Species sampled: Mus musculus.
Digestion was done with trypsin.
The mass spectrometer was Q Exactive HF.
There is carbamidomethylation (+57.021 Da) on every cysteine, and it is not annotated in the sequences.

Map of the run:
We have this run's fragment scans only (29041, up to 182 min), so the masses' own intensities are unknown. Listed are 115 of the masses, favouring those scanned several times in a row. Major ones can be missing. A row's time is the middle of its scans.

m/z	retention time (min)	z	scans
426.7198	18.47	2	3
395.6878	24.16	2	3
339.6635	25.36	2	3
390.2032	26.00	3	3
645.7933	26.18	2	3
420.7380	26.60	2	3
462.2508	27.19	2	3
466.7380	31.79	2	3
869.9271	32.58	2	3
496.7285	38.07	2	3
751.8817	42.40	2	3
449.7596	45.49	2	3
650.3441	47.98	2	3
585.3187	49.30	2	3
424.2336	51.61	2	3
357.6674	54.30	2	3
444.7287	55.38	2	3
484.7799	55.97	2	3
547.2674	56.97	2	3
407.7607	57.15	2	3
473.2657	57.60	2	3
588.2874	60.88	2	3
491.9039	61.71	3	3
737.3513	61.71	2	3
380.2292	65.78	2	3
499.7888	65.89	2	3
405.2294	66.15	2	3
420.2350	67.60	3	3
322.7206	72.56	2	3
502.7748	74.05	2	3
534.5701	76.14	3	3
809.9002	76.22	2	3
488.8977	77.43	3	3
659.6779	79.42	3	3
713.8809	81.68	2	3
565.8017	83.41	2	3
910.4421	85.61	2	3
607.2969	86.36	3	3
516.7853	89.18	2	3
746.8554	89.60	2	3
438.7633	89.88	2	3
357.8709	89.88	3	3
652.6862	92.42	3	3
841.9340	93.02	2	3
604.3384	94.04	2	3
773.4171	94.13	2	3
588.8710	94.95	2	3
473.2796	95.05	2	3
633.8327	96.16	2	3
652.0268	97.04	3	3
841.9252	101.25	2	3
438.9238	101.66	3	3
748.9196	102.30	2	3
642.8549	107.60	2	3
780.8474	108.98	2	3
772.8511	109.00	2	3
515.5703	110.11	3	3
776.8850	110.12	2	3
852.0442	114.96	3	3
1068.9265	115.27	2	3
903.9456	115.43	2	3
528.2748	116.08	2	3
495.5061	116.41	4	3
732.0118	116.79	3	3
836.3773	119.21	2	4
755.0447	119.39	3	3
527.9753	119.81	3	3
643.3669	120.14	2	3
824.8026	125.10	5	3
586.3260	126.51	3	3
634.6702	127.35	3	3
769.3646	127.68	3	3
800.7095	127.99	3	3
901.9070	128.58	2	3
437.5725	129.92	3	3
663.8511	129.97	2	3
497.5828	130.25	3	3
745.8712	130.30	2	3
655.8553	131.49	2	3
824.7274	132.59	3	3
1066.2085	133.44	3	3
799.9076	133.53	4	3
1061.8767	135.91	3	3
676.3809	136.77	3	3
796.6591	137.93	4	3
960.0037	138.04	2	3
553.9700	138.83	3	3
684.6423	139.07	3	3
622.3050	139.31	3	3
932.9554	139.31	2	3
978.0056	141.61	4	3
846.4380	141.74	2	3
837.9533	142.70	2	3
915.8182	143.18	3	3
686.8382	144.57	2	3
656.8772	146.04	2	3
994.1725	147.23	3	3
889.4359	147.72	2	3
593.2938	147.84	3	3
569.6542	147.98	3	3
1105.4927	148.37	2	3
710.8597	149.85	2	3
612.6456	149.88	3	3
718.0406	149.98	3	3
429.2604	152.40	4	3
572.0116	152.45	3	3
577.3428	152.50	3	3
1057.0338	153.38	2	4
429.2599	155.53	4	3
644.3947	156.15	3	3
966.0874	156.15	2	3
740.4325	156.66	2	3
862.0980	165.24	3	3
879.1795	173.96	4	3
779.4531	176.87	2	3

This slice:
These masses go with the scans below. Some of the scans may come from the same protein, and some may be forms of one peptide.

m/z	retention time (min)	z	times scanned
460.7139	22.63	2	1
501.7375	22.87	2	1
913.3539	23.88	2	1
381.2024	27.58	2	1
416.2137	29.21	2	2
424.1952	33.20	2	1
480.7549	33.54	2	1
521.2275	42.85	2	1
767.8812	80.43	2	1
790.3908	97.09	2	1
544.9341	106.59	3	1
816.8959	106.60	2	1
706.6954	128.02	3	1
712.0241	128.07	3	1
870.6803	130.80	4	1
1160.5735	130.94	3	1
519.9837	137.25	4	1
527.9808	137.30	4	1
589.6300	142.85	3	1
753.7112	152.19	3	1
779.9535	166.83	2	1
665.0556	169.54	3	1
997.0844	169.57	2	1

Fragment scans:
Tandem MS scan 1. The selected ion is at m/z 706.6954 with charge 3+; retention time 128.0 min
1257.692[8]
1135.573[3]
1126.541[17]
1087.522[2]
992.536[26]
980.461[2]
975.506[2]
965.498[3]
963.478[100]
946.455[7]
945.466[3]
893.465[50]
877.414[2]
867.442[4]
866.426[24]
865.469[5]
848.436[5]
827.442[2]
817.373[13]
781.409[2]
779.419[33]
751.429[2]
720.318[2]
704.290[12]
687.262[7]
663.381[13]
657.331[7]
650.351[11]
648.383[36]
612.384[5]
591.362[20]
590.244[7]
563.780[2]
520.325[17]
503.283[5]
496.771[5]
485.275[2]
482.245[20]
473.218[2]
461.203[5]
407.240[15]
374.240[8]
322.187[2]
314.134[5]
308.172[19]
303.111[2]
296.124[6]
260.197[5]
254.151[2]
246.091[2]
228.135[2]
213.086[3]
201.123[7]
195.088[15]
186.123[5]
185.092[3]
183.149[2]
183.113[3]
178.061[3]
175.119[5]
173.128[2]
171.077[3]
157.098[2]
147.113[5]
Match: GHIVLAGMNVYPSEFENIK (0.99)
Fragment matches: 963.48 = y8; 893.47 = b9; 648.38 = b7; 779.42 = b8; 992.54 = b10; 866.43 = y7; 482.25 = y8++; 591.36 = b6; 308.17 = b3; 520.33 = b5; 1126.54 = y9; 195.09 = b2; 407.24 = b4; 704.29 = int(PSEFEN); 650.35 = y5; 374.24 = y3; 590.24 = int(PSEFE); 946.46 = y8-NH3; 296.12 = int(PSE-H2O); 503.28 = y4; 314.13 = int(PSE); 461.20 = int(PSEF); 496.77 = b10++; 260.20 = y2; 147.11 = y1; 865.47 = a9; 185.09 = int(PS); 945.47 = y8-H2O; 246.09 = int(MN); 157.10 = int(PS-CO); 563.78 = y9++; 975.51 = b10-NH3; 751.43 = a8; 228.14 = int(NI); 485.28 = y4-H2O; 303.11 = int(GMN)

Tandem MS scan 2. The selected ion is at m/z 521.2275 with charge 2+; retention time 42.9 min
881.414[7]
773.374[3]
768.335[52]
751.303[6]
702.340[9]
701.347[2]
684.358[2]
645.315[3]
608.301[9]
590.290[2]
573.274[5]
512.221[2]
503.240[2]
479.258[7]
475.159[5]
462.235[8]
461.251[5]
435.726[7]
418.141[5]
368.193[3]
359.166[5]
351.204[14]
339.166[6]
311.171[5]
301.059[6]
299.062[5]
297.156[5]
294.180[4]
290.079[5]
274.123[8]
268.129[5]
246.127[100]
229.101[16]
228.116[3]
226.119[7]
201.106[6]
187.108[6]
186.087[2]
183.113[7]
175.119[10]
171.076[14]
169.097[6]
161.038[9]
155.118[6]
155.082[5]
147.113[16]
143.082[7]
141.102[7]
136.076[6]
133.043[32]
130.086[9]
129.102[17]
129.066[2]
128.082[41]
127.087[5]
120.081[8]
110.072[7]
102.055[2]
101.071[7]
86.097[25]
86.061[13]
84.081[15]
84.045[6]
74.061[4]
Match: CICEQGFK (0.99)
Fragment matches: 246.13 = a2; 768.34 = y6; 133.04 = a1; 86.10 = imm(L/I); 129.10 = y1-H2O; 147.11 = y1; 84.08 = imm(K-NH3); 351.20 = y3; 608.30 = y5; 130.09 = y1-NH3; 274.12 = b2; 462.24 = y4-NH3; 120.08 = imm(F); 479.26 = y4; 101.07 = imm(Q); 881.41 = y7; 84.05 = imm(E-H2O); 751.30 = y6-NH3; 475.16 = int(CEQG); 290.08 = int(CE); 418.14 = int(CEQ); 461.25 = y4-H2O; 294.18 = y2; 102.06 = imm(E); 512.22 = precursor-H2O++; 186.09 = int(QG); 590.29 = y5-H2O

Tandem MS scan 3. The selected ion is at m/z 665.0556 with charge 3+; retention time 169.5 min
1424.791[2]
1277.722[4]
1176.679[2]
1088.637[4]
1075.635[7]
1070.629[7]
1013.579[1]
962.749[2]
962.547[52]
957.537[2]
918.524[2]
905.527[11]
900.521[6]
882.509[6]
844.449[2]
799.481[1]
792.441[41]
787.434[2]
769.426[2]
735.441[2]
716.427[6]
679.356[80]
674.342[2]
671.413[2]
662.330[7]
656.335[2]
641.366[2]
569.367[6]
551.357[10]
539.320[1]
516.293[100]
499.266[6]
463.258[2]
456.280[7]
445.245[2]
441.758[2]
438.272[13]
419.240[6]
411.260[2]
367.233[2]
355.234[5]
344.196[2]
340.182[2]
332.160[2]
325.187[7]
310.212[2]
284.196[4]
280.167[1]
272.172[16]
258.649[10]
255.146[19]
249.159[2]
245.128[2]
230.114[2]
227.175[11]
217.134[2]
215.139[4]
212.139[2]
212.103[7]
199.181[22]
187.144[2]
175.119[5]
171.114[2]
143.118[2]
Match: LIQTIFTTIGLLYPFPR (0.99)
Fragment matches: 516.29 = y4; 679.36 = y5; 962.55 = y8; 792.44 = y6; 199.18 = a2; 255.15 = y2-NH3; 272.17 = y2; 438.27 = b4-H2O; 905.53 = y7; 227.18 = b2; 551.36 = b5-H2O; 258.65 = y4++; 456.28 = b4; 662.33 = y5-NH3; 1075.64 = y9; 212.10 = int(QT-H2O); 1070.63 = b10-H2O; 569.37 = b5; 499.27 = y4-NH3; 716.43 = b6; 900.52 = b8-H2O; 419.24 = y3; 355.23 = b3; 175.12 = y1; 284.20 = int(IGL); 215.14 = int(TI); 1088.64 = b10; 1277.72 = y11; 1424.79 = y12; 217.13 = int(PF-CO); 230.11 = int(QT); 1176.68 = y10; 143.12 = int(IG-CO); 187.14 = int(TI-CO); 171.11 = int(IG); 463.26 = int(TIFT); 340.18 = y5++; 918.52 = b8; 245.13 = int(PF)

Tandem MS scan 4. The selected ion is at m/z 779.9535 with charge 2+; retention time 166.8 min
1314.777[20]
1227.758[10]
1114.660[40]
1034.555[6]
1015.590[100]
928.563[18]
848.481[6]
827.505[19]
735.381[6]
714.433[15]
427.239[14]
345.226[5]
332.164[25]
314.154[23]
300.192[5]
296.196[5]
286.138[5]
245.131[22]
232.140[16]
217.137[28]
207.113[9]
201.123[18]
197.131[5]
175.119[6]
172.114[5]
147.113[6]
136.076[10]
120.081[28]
Match: MLSLVSTLQQLIGR (0.99)
Fragment matches: 1015.59 = y9; 1114.66 = y10; 217.14 = a2; 332.16 = b3; 314.15 = b3-H2O; 245.13 = b2; 1314.78 = y12; 827.51 = y7; 928.56 = y8; 201.12 = int(LS); 232.14 = y2; 714.43 = y6; 427.24 = b4-H2O; 1227.76 = y11; 175.12 = y1; 300.19 = int(SLV); 345.23 = y3

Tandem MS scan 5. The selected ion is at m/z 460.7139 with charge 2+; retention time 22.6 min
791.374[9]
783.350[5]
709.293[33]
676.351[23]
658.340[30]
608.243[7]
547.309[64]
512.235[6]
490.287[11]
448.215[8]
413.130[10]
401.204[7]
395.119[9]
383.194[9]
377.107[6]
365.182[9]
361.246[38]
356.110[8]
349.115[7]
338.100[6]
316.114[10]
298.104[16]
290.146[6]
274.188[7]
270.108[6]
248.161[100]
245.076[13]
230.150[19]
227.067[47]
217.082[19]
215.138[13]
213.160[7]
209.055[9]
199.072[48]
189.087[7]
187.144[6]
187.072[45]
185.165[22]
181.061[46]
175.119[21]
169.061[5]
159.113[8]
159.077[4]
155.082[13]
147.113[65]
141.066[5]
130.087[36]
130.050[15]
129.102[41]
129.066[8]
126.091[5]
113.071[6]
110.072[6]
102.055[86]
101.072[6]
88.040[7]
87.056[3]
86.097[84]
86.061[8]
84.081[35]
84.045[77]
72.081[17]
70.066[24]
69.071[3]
Match: EDEGEITK (0.99)
Fragment matches: 248.16 = y2; 102.06 = a1; 86.10 = imm(L/I); 84.05 = imm(E-H2O); 147.11 = y1; 547.31 = y5; 227.07 = b2-H2O; 187.07 = int(EG); 129.10 = y1-H2O; 361.25 = y3; 130.09 = y1-NH3; 84.08 = imm(K-NH3); 658.34 = y6-H2O; 676.35 = y6; 217.08 = a2; 230.15 = y2-H2O; 298.10 = int(EGE-H2O); 215.14 = int(IT); 245.08 = b2; 490.29 = y4; 316.11 = int(EGE); 413.13 = b4-H2O; 791.37 = y7; 356.11 = b3-H2O; 88.04 = imm(D); 401.20 = int(GEIT); 187.14 = int(IT-CO); 169.06 = int(EG-H2O); 159.08 = int(EG-CO)

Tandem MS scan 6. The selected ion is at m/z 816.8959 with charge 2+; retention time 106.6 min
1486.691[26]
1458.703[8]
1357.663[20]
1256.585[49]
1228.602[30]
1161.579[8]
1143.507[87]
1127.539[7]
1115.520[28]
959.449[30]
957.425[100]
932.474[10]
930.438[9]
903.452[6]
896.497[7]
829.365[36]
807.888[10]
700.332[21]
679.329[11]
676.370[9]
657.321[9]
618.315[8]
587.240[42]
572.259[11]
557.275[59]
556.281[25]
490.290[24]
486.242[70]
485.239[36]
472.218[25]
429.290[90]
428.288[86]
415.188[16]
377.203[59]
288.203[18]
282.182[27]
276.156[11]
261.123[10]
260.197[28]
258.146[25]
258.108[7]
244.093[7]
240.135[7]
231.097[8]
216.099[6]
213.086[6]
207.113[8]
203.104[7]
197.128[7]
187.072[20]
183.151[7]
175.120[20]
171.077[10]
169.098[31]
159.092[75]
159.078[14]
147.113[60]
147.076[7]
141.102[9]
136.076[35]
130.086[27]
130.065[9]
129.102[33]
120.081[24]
Match: READDLEQWITEK (0.99)
Fragment matches: 957.43 = b8; 1143.51 = b9; 159.09 = imm(W); 147.11 = y1; 557.28 = int(LEQW); 377.20 = y3; 1256.59 = b10; 587.24 = b5; 829.37 = b7; 129.10 = y1-H2O; 1228.60 = a10; 1115.52 = a9; 130.09 = y1-NH3; 1486.69 = b12; 258.15 = y2-H2O; 472.22 = b4; 490.29 = y4; 700.33 = b6; 187.07 = int(AD); 1357.66 = b11; 415.19 = b7++; 159.08 = int(AD-CO); 572.26 = b9++; 276.16 = y2; 679.33 = b11++; 807.89 = precursor-H2O++; 676.37 = y5; 231.10 = int(TE); 1458.70 = y12-H2O; 1161.58 = y9; 258.11 = int(EQ); 203.10 = int(TE-CO); 213.09 = int(TE-H2O)

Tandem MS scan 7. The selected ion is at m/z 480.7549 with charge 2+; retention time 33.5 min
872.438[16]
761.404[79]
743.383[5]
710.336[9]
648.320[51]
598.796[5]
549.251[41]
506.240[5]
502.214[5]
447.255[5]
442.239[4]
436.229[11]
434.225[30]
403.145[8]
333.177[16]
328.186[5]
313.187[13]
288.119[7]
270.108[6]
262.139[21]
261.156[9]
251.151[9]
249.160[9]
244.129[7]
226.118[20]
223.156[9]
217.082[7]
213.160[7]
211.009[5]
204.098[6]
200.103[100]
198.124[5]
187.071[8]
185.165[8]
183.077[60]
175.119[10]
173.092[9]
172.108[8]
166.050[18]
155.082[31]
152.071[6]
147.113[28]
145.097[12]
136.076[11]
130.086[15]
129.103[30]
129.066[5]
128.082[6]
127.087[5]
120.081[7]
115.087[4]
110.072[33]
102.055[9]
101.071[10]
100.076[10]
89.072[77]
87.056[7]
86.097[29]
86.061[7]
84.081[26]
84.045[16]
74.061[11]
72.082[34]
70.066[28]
Match: AQLVDTADK (0.99)
Fragment matches: 200.10 = b2; 761.40 = y7; 183.08 = b2-NH3; 648.32 = y6; 549.25 = y5; 72.08 = imm(V); 155.08 = int(TA-H2O); 129.10 = y1-H2O; 434.23 = y4; 86.10 = imm(L/I); 147.11 = y1; 84.08 = imm(K-NH3); 262.14 = y2; 84.05 = imm(Q-NH3); 333.18 = y3; 872.44 = y8-NH3; 130.09 = y1-NH3; 313.19 = b3; 145.10 = int(TA-CO); 74.06 = imm(T); 436.23 = y8-H2O++; 101.07 = imm(Q); 173.09 = int(TA); 185.17 = int(LV-CO); 403.15 = int(DTAD); 172.11 = a2; 187.07 = int(AD); 217.08 = int(DT); 244.13 = y2-H2O; 213.16 = int(LV); 288.12 = int(DTA); 270.11 = int(DTA-H2O); 328.19 = int(LVD)

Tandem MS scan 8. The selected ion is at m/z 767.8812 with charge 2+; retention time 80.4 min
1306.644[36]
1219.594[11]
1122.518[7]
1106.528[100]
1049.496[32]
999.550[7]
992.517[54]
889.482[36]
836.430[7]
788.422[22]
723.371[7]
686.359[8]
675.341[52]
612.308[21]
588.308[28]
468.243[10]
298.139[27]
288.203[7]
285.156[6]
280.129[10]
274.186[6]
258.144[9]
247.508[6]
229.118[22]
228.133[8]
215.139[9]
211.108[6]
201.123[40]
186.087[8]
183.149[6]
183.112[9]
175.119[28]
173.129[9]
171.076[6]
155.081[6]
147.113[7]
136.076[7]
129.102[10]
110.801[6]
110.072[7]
Match: EVSLGCTLSGQEVR (0.99)
Fragment matches: 1106.53 = y10; 675.34 = y6; 201.12 = a2; 889.48 = y8; 1306.64 = y12; 1049.50 = y9; 588.31 = y5; 175.12 = y1; 298.14 = b3-H2O; 788.42 = y7; 229.12 = b2; 1219.59 = y11; 468.24 = b5-H2O; 215.14 = int(TL); 258.14 = int(SLG); 186.09 = int(GQ); 274.19 = y2; 211.11 = b2-H2O

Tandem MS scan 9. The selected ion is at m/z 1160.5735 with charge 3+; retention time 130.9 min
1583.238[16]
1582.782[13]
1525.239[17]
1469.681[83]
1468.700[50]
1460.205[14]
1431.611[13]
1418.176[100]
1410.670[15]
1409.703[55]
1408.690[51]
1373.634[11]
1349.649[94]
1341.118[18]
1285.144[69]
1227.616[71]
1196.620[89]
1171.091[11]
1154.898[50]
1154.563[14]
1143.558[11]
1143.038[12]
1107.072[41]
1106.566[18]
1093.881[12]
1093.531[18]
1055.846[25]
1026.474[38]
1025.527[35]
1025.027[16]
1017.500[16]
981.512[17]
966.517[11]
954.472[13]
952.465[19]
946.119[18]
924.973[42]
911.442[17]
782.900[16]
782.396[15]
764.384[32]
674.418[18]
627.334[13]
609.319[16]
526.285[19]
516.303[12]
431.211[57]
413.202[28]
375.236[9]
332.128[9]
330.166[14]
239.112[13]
Match: TTIDLTHEDNQYSIGNLRPDTEYEVSLISR (0.99)
Fragment matches: 1418.18 = y24++; 1349.65 = y23++; 1196.62 = y10; 1227.62 = y21++; 1285.14 = y22++; 431.21 = b4; 1409.70 = y12 iso1; 1408.69 = y12; 1468.70 = y25++; 1154.90 = precursor-NH3+++; 924.97 = y16++; 1107.07 = y19++ iso1; 1026.47 = b9; 1025.53 = y18++ iso1; 764.38 = b7-H2O; 413.20 = b4-H2O; 526.29 = b5-H2O; 1106.57 = y19++; 1341.12 = y23-NH3++; 674.42 = y6; 911.44 = b8; 1525.24 = y26++; 981.51 = y17++; 782.90 = y13++; 1025.03 = y18++; 782.40 = b7; 330.17 = int(TID); 1154.56 = precursor-H2O+++; 1460.21 = y25-NH3++; 1431.61 = b12; 627.33 = b6-H2O; 239.11 = int(TH); 966.52 = y8; 375.24 = y3

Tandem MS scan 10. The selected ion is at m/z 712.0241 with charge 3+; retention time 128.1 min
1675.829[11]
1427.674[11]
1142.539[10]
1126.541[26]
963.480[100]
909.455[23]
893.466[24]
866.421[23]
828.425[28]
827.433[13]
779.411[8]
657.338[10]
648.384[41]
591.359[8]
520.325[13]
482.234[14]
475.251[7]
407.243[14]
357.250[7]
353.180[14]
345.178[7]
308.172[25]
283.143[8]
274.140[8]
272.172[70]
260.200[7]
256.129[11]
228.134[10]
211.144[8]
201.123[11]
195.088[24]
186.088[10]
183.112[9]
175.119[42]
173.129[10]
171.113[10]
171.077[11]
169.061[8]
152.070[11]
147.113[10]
Compared with scan 1, the neutral mass is about 15.99 Da heavier. Shared peaks include scan 1's b5, b6, b7, y1, y2, y7, y8 and y9. Moved by the same mass: that scan's b9 to 909.46.
Match: GHIVLAGM[Oxidation]NVYPSEFENIK (0.99)
Fragment matches: 963.48 = y8; 648.38 = b7; 1126.54 = y9; 308.17 = b3; 195.09 = b2; 909.46 = b9; 866.42 = y7; 407.24 = b4; 520.33 = b5; 228.13 = int(NI); 147.11 = y1; 591.36 = b6; 260.20 = y2

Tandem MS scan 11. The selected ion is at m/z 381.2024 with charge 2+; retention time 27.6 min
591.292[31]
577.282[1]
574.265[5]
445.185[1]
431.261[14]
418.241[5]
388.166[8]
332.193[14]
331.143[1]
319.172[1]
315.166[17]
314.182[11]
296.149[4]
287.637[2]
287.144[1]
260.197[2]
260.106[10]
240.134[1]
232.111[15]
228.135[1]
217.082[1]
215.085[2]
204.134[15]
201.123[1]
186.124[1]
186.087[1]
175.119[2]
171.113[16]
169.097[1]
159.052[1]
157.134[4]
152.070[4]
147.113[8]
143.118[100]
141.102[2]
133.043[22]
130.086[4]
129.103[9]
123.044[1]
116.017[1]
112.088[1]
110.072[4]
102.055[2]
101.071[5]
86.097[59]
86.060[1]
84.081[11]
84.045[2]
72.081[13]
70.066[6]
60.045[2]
Match: GLCVQGK (0.99)
Fragment matches: 143.12 = a2; 86.10 = imm(L/I); 591.29 = y5; 133.04 = imm(C(cam)); 315.17 = y3-NH3; 171.11 = b2; 204.13 = y2; 232.11 = int(CV-CO); 332.19 = y3; 431.26 = y4; 72.08 = imm(V); 314.18 = y3-H2O; 84.08 = imm(K-NH3); 260.11 = int(CV); 129.10 = y1-H2O; 147.11 = y1; 388.17 = int(CVQ); 101.07 = imm(Q); 574.27 = y5-NH3; 130.09 = y1-NH3; 296.15 = y5++; 84.05 = imm(Q-NH3); 287.64 = y5-NH3++; 331.14 = b3; 445.19 = int(CVQG); 228.14 = int(VQ); 186.09 = int(QG); 186.12 = y2-H2O

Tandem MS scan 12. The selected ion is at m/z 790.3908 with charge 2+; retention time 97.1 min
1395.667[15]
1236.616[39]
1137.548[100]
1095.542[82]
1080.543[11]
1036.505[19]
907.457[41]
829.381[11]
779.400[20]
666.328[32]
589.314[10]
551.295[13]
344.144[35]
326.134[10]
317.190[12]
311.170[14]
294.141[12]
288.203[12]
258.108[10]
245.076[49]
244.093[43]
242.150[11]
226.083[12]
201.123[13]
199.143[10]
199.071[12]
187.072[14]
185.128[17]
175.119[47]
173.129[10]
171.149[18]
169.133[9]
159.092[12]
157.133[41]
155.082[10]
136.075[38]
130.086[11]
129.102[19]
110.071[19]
Match: EDVVTEQIDFSAAR (0.90)
Fragment matches: 1137.55 = y10; 245.08 = b2; 175.12 = y1; 907.46 = y8; 1236.62 = y11; 344.14 = b3; 666.33 = y6; 779.40 = y7; 1036.51 = y9; 171.15 = int(VV-CO); 201.12 = int(VT); 551.30 = y5; 317.19 = y3; 242.15 = int(QI); 326.13 = b3-H2O; 199.14 = int(VV); 258.11 = int(EQ); 173.13 = int(VT-CO)

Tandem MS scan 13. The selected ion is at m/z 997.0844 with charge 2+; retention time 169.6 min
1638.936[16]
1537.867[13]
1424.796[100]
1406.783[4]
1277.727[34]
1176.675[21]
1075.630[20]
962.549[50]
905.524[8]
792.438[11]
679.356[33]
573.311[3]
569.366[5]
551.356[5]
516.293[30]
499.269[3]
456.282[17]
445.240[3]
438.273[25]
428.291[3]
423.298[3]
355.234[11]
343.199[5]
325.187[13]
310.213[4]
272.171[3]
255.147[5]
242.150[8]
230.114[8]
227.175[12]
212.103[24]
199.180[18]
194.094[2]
The same neutral mass as scan 3, at another charge and at about the same time. The peaks in common include scan 3's y5, y6, y7, y8, y9, y10, y11 and y12.
Match: LIQTIFTTIGLLYPFPR (0.99)
Fragment matches: 1424.80 = y12; 962.55 = y8; 1277.73 = y11; 679.36 = y5; 516.29 = y4; 438.27 = b4-H2O; 212.10 = int(QT-H2O); 1176.68 = y10; 1075.63 = y9; 199.18 = a2; 456.28 = b4; 1638.94 = y14; 1537.87 = y13; 325.19 = int(IQT-H2O); 227.18 = b2; 355.23 = b3; 792.44 = y6; 905.52 = y7; 242.15 = int(IQ); 230.11 = int(QT); 551.36 = b5-H2O; 255.15 = y2-NH3; 343.20 = int(IQT); 569.37 = b5; 1406.78 = y12-H2O; 499.27 = y4-NH3; 272.17 = y2

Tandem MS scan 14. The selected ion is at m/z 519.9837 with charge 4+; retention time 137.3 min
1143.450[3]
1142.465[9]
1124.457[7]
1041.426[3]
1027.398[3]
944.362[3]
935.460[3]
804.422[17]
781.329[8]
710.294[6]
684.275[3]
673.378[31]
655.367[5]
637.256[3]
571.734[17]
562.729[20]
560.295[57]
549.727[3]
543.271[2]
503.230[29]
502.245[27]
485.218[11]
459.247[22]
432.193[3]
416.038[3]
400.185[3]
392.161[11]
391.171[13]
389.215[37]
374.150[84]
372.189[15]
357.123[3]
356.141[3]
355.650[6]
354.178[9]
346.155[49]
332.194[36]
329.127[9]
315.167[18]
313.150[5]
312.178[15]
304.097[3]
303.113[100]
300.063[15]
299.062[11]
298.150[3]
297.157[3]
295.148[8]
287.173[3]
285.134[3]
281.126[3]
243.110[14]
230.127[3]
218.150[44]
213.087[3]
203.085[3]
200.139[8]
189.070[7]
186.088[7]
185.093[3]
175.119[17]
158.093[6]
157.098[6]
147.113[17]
Match: PSQMEHAMETMMLTFHR (0.99)
Fragment matches: 560.30 = y4; 673.38 = y5; 459.25 = y3; 562.73 = b10-H2O++; 571.73 = b10++; 175.12 = y1; 804.42 = y6; 312.18 = y2; 391.17 = b7++; 1142.47 = b10; 781.33 = b7; 295.15 = y2-NH3; 1124.46 = b10-H2O; 355.65 = b6++; 158.09 = y1-NH3; 157.10 = a2; 710.29 = b6; 655.37 = y5-H2O; 313.15 = b3; 185.09 = b2; 935.46 = y7; 637.26 = b11++; 230.13 = y3++; 543.27 = y4-NH3

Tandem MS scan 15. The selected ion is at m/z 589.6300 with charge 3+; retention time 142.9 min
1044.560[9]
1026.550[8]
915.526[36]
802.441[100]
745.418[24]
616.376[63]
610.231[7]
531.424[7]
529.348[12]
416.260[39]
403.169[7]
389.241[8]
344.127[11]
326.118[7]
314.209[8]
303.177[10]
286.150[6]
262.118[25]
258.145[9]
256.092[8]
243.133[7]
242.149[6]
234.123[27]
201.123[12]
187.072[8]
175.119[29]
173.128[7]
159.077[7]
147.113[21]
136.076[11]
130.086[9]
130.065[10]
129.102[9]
Match: NFSTCLELGESLLQR (0.99)
Fragment matches: 802.44 = y7; 616.38 = y5; 416.26 = y3; 915.53 = y8; 175.12 = y1; 234.12 = a2; 262.12 = b2; 745.42 = y6; 529.35 = y4; 201.12 = int(SL); 303.18 = y2; 1044.56 = y9; 314.21 = int(SLL); 187.07 = int(GE); 1026.55 = y9-H2O; 610.23 = b5; 173.13 = int(SL-CO); 159.08 = int(GE-CO); 243.13 = int(LE); 242.15 = int(LQ); 286.15 = y2-NH3

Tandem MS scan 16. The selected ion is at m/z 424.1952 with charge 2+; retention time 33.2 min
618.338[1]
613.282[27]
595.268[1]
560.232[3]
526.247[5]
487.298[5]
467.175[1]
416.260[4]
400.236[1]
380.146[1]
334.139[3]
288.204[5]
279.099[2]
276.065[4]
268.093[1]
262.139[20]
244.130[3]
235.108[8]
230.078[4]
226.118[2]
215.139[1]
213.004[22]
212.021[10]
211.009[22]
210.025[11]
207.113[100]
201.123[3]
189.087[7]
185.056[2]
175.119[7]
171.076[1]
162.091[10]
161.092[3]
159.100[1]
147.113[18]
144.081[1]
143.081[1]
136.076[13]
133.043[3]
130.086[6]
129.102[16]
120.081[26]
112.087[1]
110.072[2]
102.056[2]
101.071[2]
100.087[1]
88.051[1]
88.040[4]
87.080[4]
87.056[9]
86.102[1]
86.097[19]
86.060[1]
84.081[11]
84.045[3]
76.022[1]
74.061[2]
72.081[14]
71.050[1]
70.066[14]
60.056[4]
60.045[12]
Match: SFSTYDK (0.98)
Fragment matches: 207.11 = a2; 613.28 = y5; 120.08 = imm(F); 262.14 = y2; 147.11 = y1; 129.10 = y1-H2O; 136.08 = imm(Y); 60.05 = a1; 84.08 = imm(K-NH3); 235.11 = b2; 189.09 = int(ST); 130.09 = y1-NH3; 526.25 = y4; 88.04 = imm(D); 161.09 = int(ST-CO); 244.13 = y2-H2O; 279.10 = int(YD); 74.06 = imm(T); 380.15 = int(TYD); 467.18 = int(STYD); 171.08 = int(ST-H2O); 595.27 = y5-H2O

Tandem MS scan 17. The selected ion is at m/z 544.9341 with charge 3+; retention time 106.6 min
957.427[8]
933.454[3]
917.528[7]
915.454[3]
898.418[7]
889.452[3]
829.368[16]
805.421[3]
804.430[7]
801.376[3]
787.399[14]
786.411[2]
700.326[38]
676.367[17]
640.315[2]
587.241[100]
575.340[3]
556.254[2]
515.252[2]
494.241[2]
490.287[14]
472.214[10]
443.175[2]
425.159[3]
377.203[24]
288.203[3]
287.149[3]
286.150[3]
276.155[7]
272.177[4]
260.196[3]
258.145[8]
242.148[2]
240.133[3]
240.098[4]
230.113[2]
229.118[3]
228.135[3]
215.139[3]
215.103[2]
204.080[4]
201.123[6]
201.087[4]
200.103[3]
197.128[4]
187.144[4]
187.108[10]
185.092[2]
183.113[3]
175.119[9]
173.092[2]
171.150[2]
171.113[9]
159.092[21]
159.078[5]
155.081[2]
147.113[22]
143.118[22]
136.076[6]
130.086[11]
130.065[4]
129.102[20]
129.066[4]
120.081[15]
Same neutral mass as scan 6, at another charge and at about the same time. Recurring here: scan 6's b6, b7, b8, y1, y2, y3, y4 and y5.
Match: READDLEQWITEK (0.99)
Fragment matches: 587.24 = b5; 700.33 = b6; 377.20 = y3; 147.11 = y1; 159.09 = imm(W); 129.10 = y1-H2O; 676.37 = y5; 829.37 = b7; 787.40 = y6-NH3; 490.29 = y4; 130.09 = y1-NH3; 472.21 = b4; 957.43 = b8; 258.15 = y2-H2O; 276.16 = y2; 804.43 = y6; 201.12 = int(DL-CO); 197.13 = int(IT-H2O); 201.09 = int(EA); 187.14 = int(IT-CO); 215.14 = int(IT); 229.12 = int(DL); 915.45 = y7-H2O; 801.38 = a7; 286.15 = b2; 173.09 = int(EA-CO); 786.41 = y6-H2O

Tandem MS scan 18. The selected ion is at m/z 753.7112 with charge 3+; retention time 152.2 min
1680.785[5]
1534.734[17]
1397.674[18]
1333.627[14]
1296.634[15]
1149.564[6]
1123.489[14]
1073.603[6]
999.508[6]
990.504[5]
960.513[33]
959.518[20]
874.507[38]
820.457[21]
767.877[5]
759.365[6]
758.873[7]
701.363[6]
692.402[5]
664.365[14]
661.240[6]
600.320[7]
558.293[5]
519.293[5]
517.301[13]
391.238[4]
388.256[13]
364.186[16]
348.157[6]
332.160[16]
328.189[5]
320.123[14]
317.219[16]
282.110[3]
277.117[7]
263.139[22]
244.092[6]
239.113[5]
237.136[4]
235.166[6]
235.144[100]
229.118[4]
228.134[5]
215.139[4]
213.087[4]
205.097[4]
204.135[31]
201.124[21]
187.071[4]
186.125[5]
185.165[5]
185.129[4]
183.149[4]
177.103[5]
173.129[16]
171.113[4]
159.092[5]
Match: VYSIYVHTFCDPLFEAIGK (0.99)
Fragment matches: 235.14 = a2; 874.51 = y8; 204.14 = y2; 263.14 = b2; 201.12 = int(SI); 1397.67 = y12; 1534.73 = y13; 317.22 = y3; 364.19 = int(YSI); 332.16 = b3-H2O; 173.13 = int(SI-CO); 1296.63 = y11; 664.37 = y6; 517.30 = y5; 388.26 = y4; 758.87 = y13-H2O++; 277.12 = int(FE); 348.16 = int(FEA); 1149.56 = y10; 759.37 = y13-NH3++; 186.13 = y2-H2O; 239.11 = int(HT); 558.29 = int(PLFEA); 767.88 = y13++; 171.11 = int(IG); 237.14 = int(VH); 185.13 = int(AI); 213.09 = int(DP)

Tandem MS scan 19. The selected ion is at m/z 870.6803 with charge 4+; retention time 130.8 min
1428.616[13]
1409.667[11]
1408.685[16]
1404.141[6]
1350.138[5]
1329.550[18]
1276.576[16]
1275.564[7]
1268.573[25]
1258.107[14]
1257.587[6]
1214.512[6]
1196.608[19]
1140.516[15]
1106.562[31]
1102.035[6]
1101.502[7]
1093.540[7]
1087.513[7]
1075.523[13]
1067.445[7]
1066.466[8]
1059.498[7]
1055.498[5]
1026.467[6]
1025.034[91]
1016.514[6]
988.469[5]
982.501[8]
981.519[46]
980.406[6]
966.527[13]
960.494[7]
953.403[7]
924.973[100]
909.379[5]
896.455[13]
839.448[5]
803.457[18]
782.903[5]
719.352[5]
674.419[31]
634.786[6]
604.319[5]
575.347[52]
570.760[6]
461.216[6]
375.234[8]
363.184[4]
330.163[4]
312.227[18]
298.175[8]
Same neutral mass as scan 9, in a different charge state and at about the same time. Shared peaks include that scan's y8, y10, y12, y13++, y16++, y17++, y18++ and y19++.
Match: TTIDLTHEDNQYSIGNLRPDTEYEVSLISR (0.99)
Fragment matches: 924.97 = y16++; 1025.03 = y18++; 575.35 = y5; 981.52 = y17++; 674.42 = y6; 1106.56 = y19++; 1268.57 = b11; 1196.61 = y10; 803.46 = y7; 1408.69 = y12; 1140.52 = b10; 966.53 = y8; 896.46 = y15++; 1409.67 = y24-NH3++; 375.23 = y3; 298.18 = b3-H2O; 1016.51 = y18-NH3++; 634.79 = b11++; 570.76 = b10++; 1257.59 = b22++; 1026.47 = b9; 839.45 = y14++; 1055.50 = y27+++; 782.90 = y13++; 330.16 = int(TID)

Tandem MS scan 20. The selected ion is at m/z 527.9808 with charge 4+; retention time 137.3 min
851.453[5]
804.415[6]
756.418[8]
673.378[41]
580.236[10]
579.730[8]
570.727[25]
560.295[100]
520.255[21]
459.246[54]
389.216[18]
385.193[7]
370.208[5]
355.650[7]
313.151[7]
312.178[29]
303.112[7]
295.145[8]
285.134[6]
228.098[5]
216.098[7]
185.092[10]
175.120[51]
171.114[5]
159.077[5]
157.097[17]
Against scan 14, the neutral mass is about 31.99 Da heavier. Recurring here: scan 14's b3, b6++, y1, y2, y3, y4, y5 and y6.
Match: PSQMEHAM[Oxidation]ETM[Oxidation]MLTFHR (0.70); PSQM[Oxidation]EHAMETM[Oxidation]MLTFHR (0.10); PSQMEHAM[Oxidation]ETMM[Oxidation]LTFHR (0.10)
Fragment matches for the leading candidate: 560.30 = y4; 459.25 = y3; 175.12 = y1; 673.38 = y5; 312.18 = y2; 570.73 = b10-H2O++; 157.10 = a2; 185.09 = b2; 580.24 = b10++ iso1; 579.73 = b10++; 355.65 = b6++; 313.15 = b3; 216.10 = int(SQ); 804.42 = y6; 285.13 = int(FH)

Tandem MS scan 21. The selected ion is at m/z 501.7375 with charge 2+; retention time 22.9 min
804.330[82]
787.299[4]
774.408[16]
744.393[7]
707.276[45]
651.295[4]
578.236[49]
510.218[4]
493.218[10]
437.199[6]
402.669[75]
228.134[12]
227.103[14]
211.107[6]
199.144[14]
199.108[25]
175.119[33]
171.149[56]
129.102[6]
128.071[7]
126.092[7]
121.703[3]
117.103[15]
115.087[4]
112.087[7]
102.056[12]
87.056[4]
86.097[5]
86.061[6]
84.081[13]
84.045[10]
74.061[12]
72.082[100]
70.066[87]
Match: VVPENCER (0.99)
Fragment matches: 72.08 = imm(V); 70.07 = imm(P); 804.33 = y6; 402.67 = y6++; 171.15 = a2; 578.24 = y4; 707.28 = y5; 175.12 = y1; 199.11 = int(PE-CO); 199.14 = b2; 227.10 = int(PE); 102.06 = imm(E); 84.05 = imm(E-H2O); 112.09 = imm(R-NH3); 87.06 = imm(N); 787.30 = y6-NH3

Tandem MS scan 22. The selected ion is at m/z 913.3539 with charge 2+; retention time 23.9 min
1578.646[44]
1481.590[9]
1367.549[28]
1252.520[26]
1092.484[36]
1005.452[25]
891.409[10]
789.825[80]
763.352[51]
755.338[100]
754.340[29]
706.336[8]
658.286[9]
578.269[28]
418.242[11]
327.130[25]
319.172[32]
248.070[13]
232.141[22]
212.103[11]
Match: SCPNDCSNQGQCVSGR (0.99)
Fragment matches: 789.83 = y14++; 763.35 = y7; 1578.65 = y14; 1092.48 = y10; 319.17 = y3; 1367.55 = y12; 578.27 = y5; 1252.52 = y11; 1005.45 = y9; 327.13 = int(PND); 232.14 = y2; 248.07 = b2; 418.24 = y4; 212.10 = int(PN); 891.41 = y8; 1481.59 = y13; 706.34 = y6

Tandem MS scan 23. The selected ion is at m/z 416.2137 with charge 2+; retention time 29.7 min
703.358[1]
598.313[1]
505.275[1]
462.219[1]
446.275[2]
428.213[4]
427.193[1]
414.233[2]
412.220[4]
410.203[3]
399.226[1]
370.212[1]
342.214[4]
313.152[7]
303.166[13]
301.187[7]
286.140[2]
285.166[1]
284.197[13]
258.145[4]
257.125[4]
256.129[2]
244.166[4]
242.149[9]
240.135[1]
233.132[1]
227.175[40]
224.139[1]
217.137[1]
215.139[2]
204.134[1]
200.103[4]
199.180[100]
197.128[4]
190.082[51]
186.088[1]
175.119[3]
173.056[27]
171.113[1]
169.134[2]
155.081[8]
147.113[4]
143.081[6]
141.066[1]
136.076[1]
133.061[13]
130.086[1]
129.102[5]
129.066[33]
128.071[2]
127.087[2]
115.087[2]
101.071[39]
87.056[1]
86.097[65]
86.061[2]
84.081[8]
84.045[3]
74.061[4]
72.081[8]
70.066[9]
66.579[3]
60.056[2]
Match: QLQEEGK (0.95)
Fragment matches: 86.10 = imm(L/I); 101.07 = a1; 242.15 = b2; 84.08 = imm(K-NH3); 129.10 = y1-H2O; 147.11 = y1; 342.21 = a3; 84.05 = imm(E-H2O); 130.09 = y1-NH3; 370.21 = b3; 224.14 = b2-H2O; 703.36 = y6; 204.13 = y2; 462.22 = y4

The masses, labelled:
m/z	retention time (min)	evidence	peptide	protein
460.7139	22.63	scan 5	EDEGEITK	Tnc
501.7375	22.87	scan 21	VVPENCER	Fkbp9
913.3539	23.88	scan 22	SCPNDCSNQGQCVSGR	Tnc
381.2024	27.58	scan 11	GLCVQGK	Tnc
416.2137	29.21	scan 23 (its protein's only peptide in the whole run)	QLQEEGK	Atp7a (or a close relative) (rests on one peptide)
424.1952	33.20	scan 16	SFSTYDK	Tnc
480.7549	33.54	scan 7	AQLVDTADK	Sptb
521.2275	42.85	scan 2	CICEQGFK	Tnc
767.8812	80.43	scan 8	EVSLGCTLSGQEVR	Sntb2
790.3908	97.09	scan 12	EDVVTEQIDFSAAR	Pakap
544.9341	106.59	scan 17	READDLEQWITEK	Sptb
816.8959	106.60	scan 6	READDLEQWITEK	Sptb
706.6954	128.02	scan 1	GHIVLAGMNVYPSEFENIK	Pdia5
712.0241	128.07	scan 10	GHIVLAGM[Oxidation]NVYPSEFENIK	Pdia5
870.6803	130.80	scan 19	TTIDLTHEDNQYSIGNLRPDTEYEVSLISR	Tnc
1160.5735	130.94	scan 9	TTIDLTHEDNQYSIGNLRPDTEYEVSLISR	Tnc
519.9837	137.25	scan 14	PSQMEHAMETMMLTFHR	S100a10
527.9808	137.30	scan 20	PSQMEHAM[Oxidation]ETM[Oxidation]MLTFHR (site uncertain)	S100a10
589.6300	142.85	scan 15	NFSTCLELGESLLQR	Sptb
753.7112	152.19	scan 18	VYSIYVHTFCDPLFEAIGK	Cav1
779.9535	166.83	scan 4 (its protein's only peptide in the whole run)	MLSLVSTLQQLIGR	Cdk5rap3 (rests on one peptide)
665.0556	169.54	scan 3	LIQTIFTTIGLLYPFPR	Tnc
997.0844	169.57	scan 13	LIQTIFTTIGLLYPFPR	Tnc

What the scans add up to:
- Scans 2, 3, 5, 9, 11, 13, 16, 19 and 22: 7 peptides of Tenascin (Tnc, Q80YX1). These scans cover residues 447-461, 593-608, 752-759, 847-876, 1875-1891 and 2030-2036 of its 2110 residues.
- Scans 6, 7, 15 and 17: 3 peptides of Spectrin beta chain, erythrocytic (Sptb, P15508). These scans cover residues 1689-1701, 1888-1896 and 1949-1963 of its 2128 residues.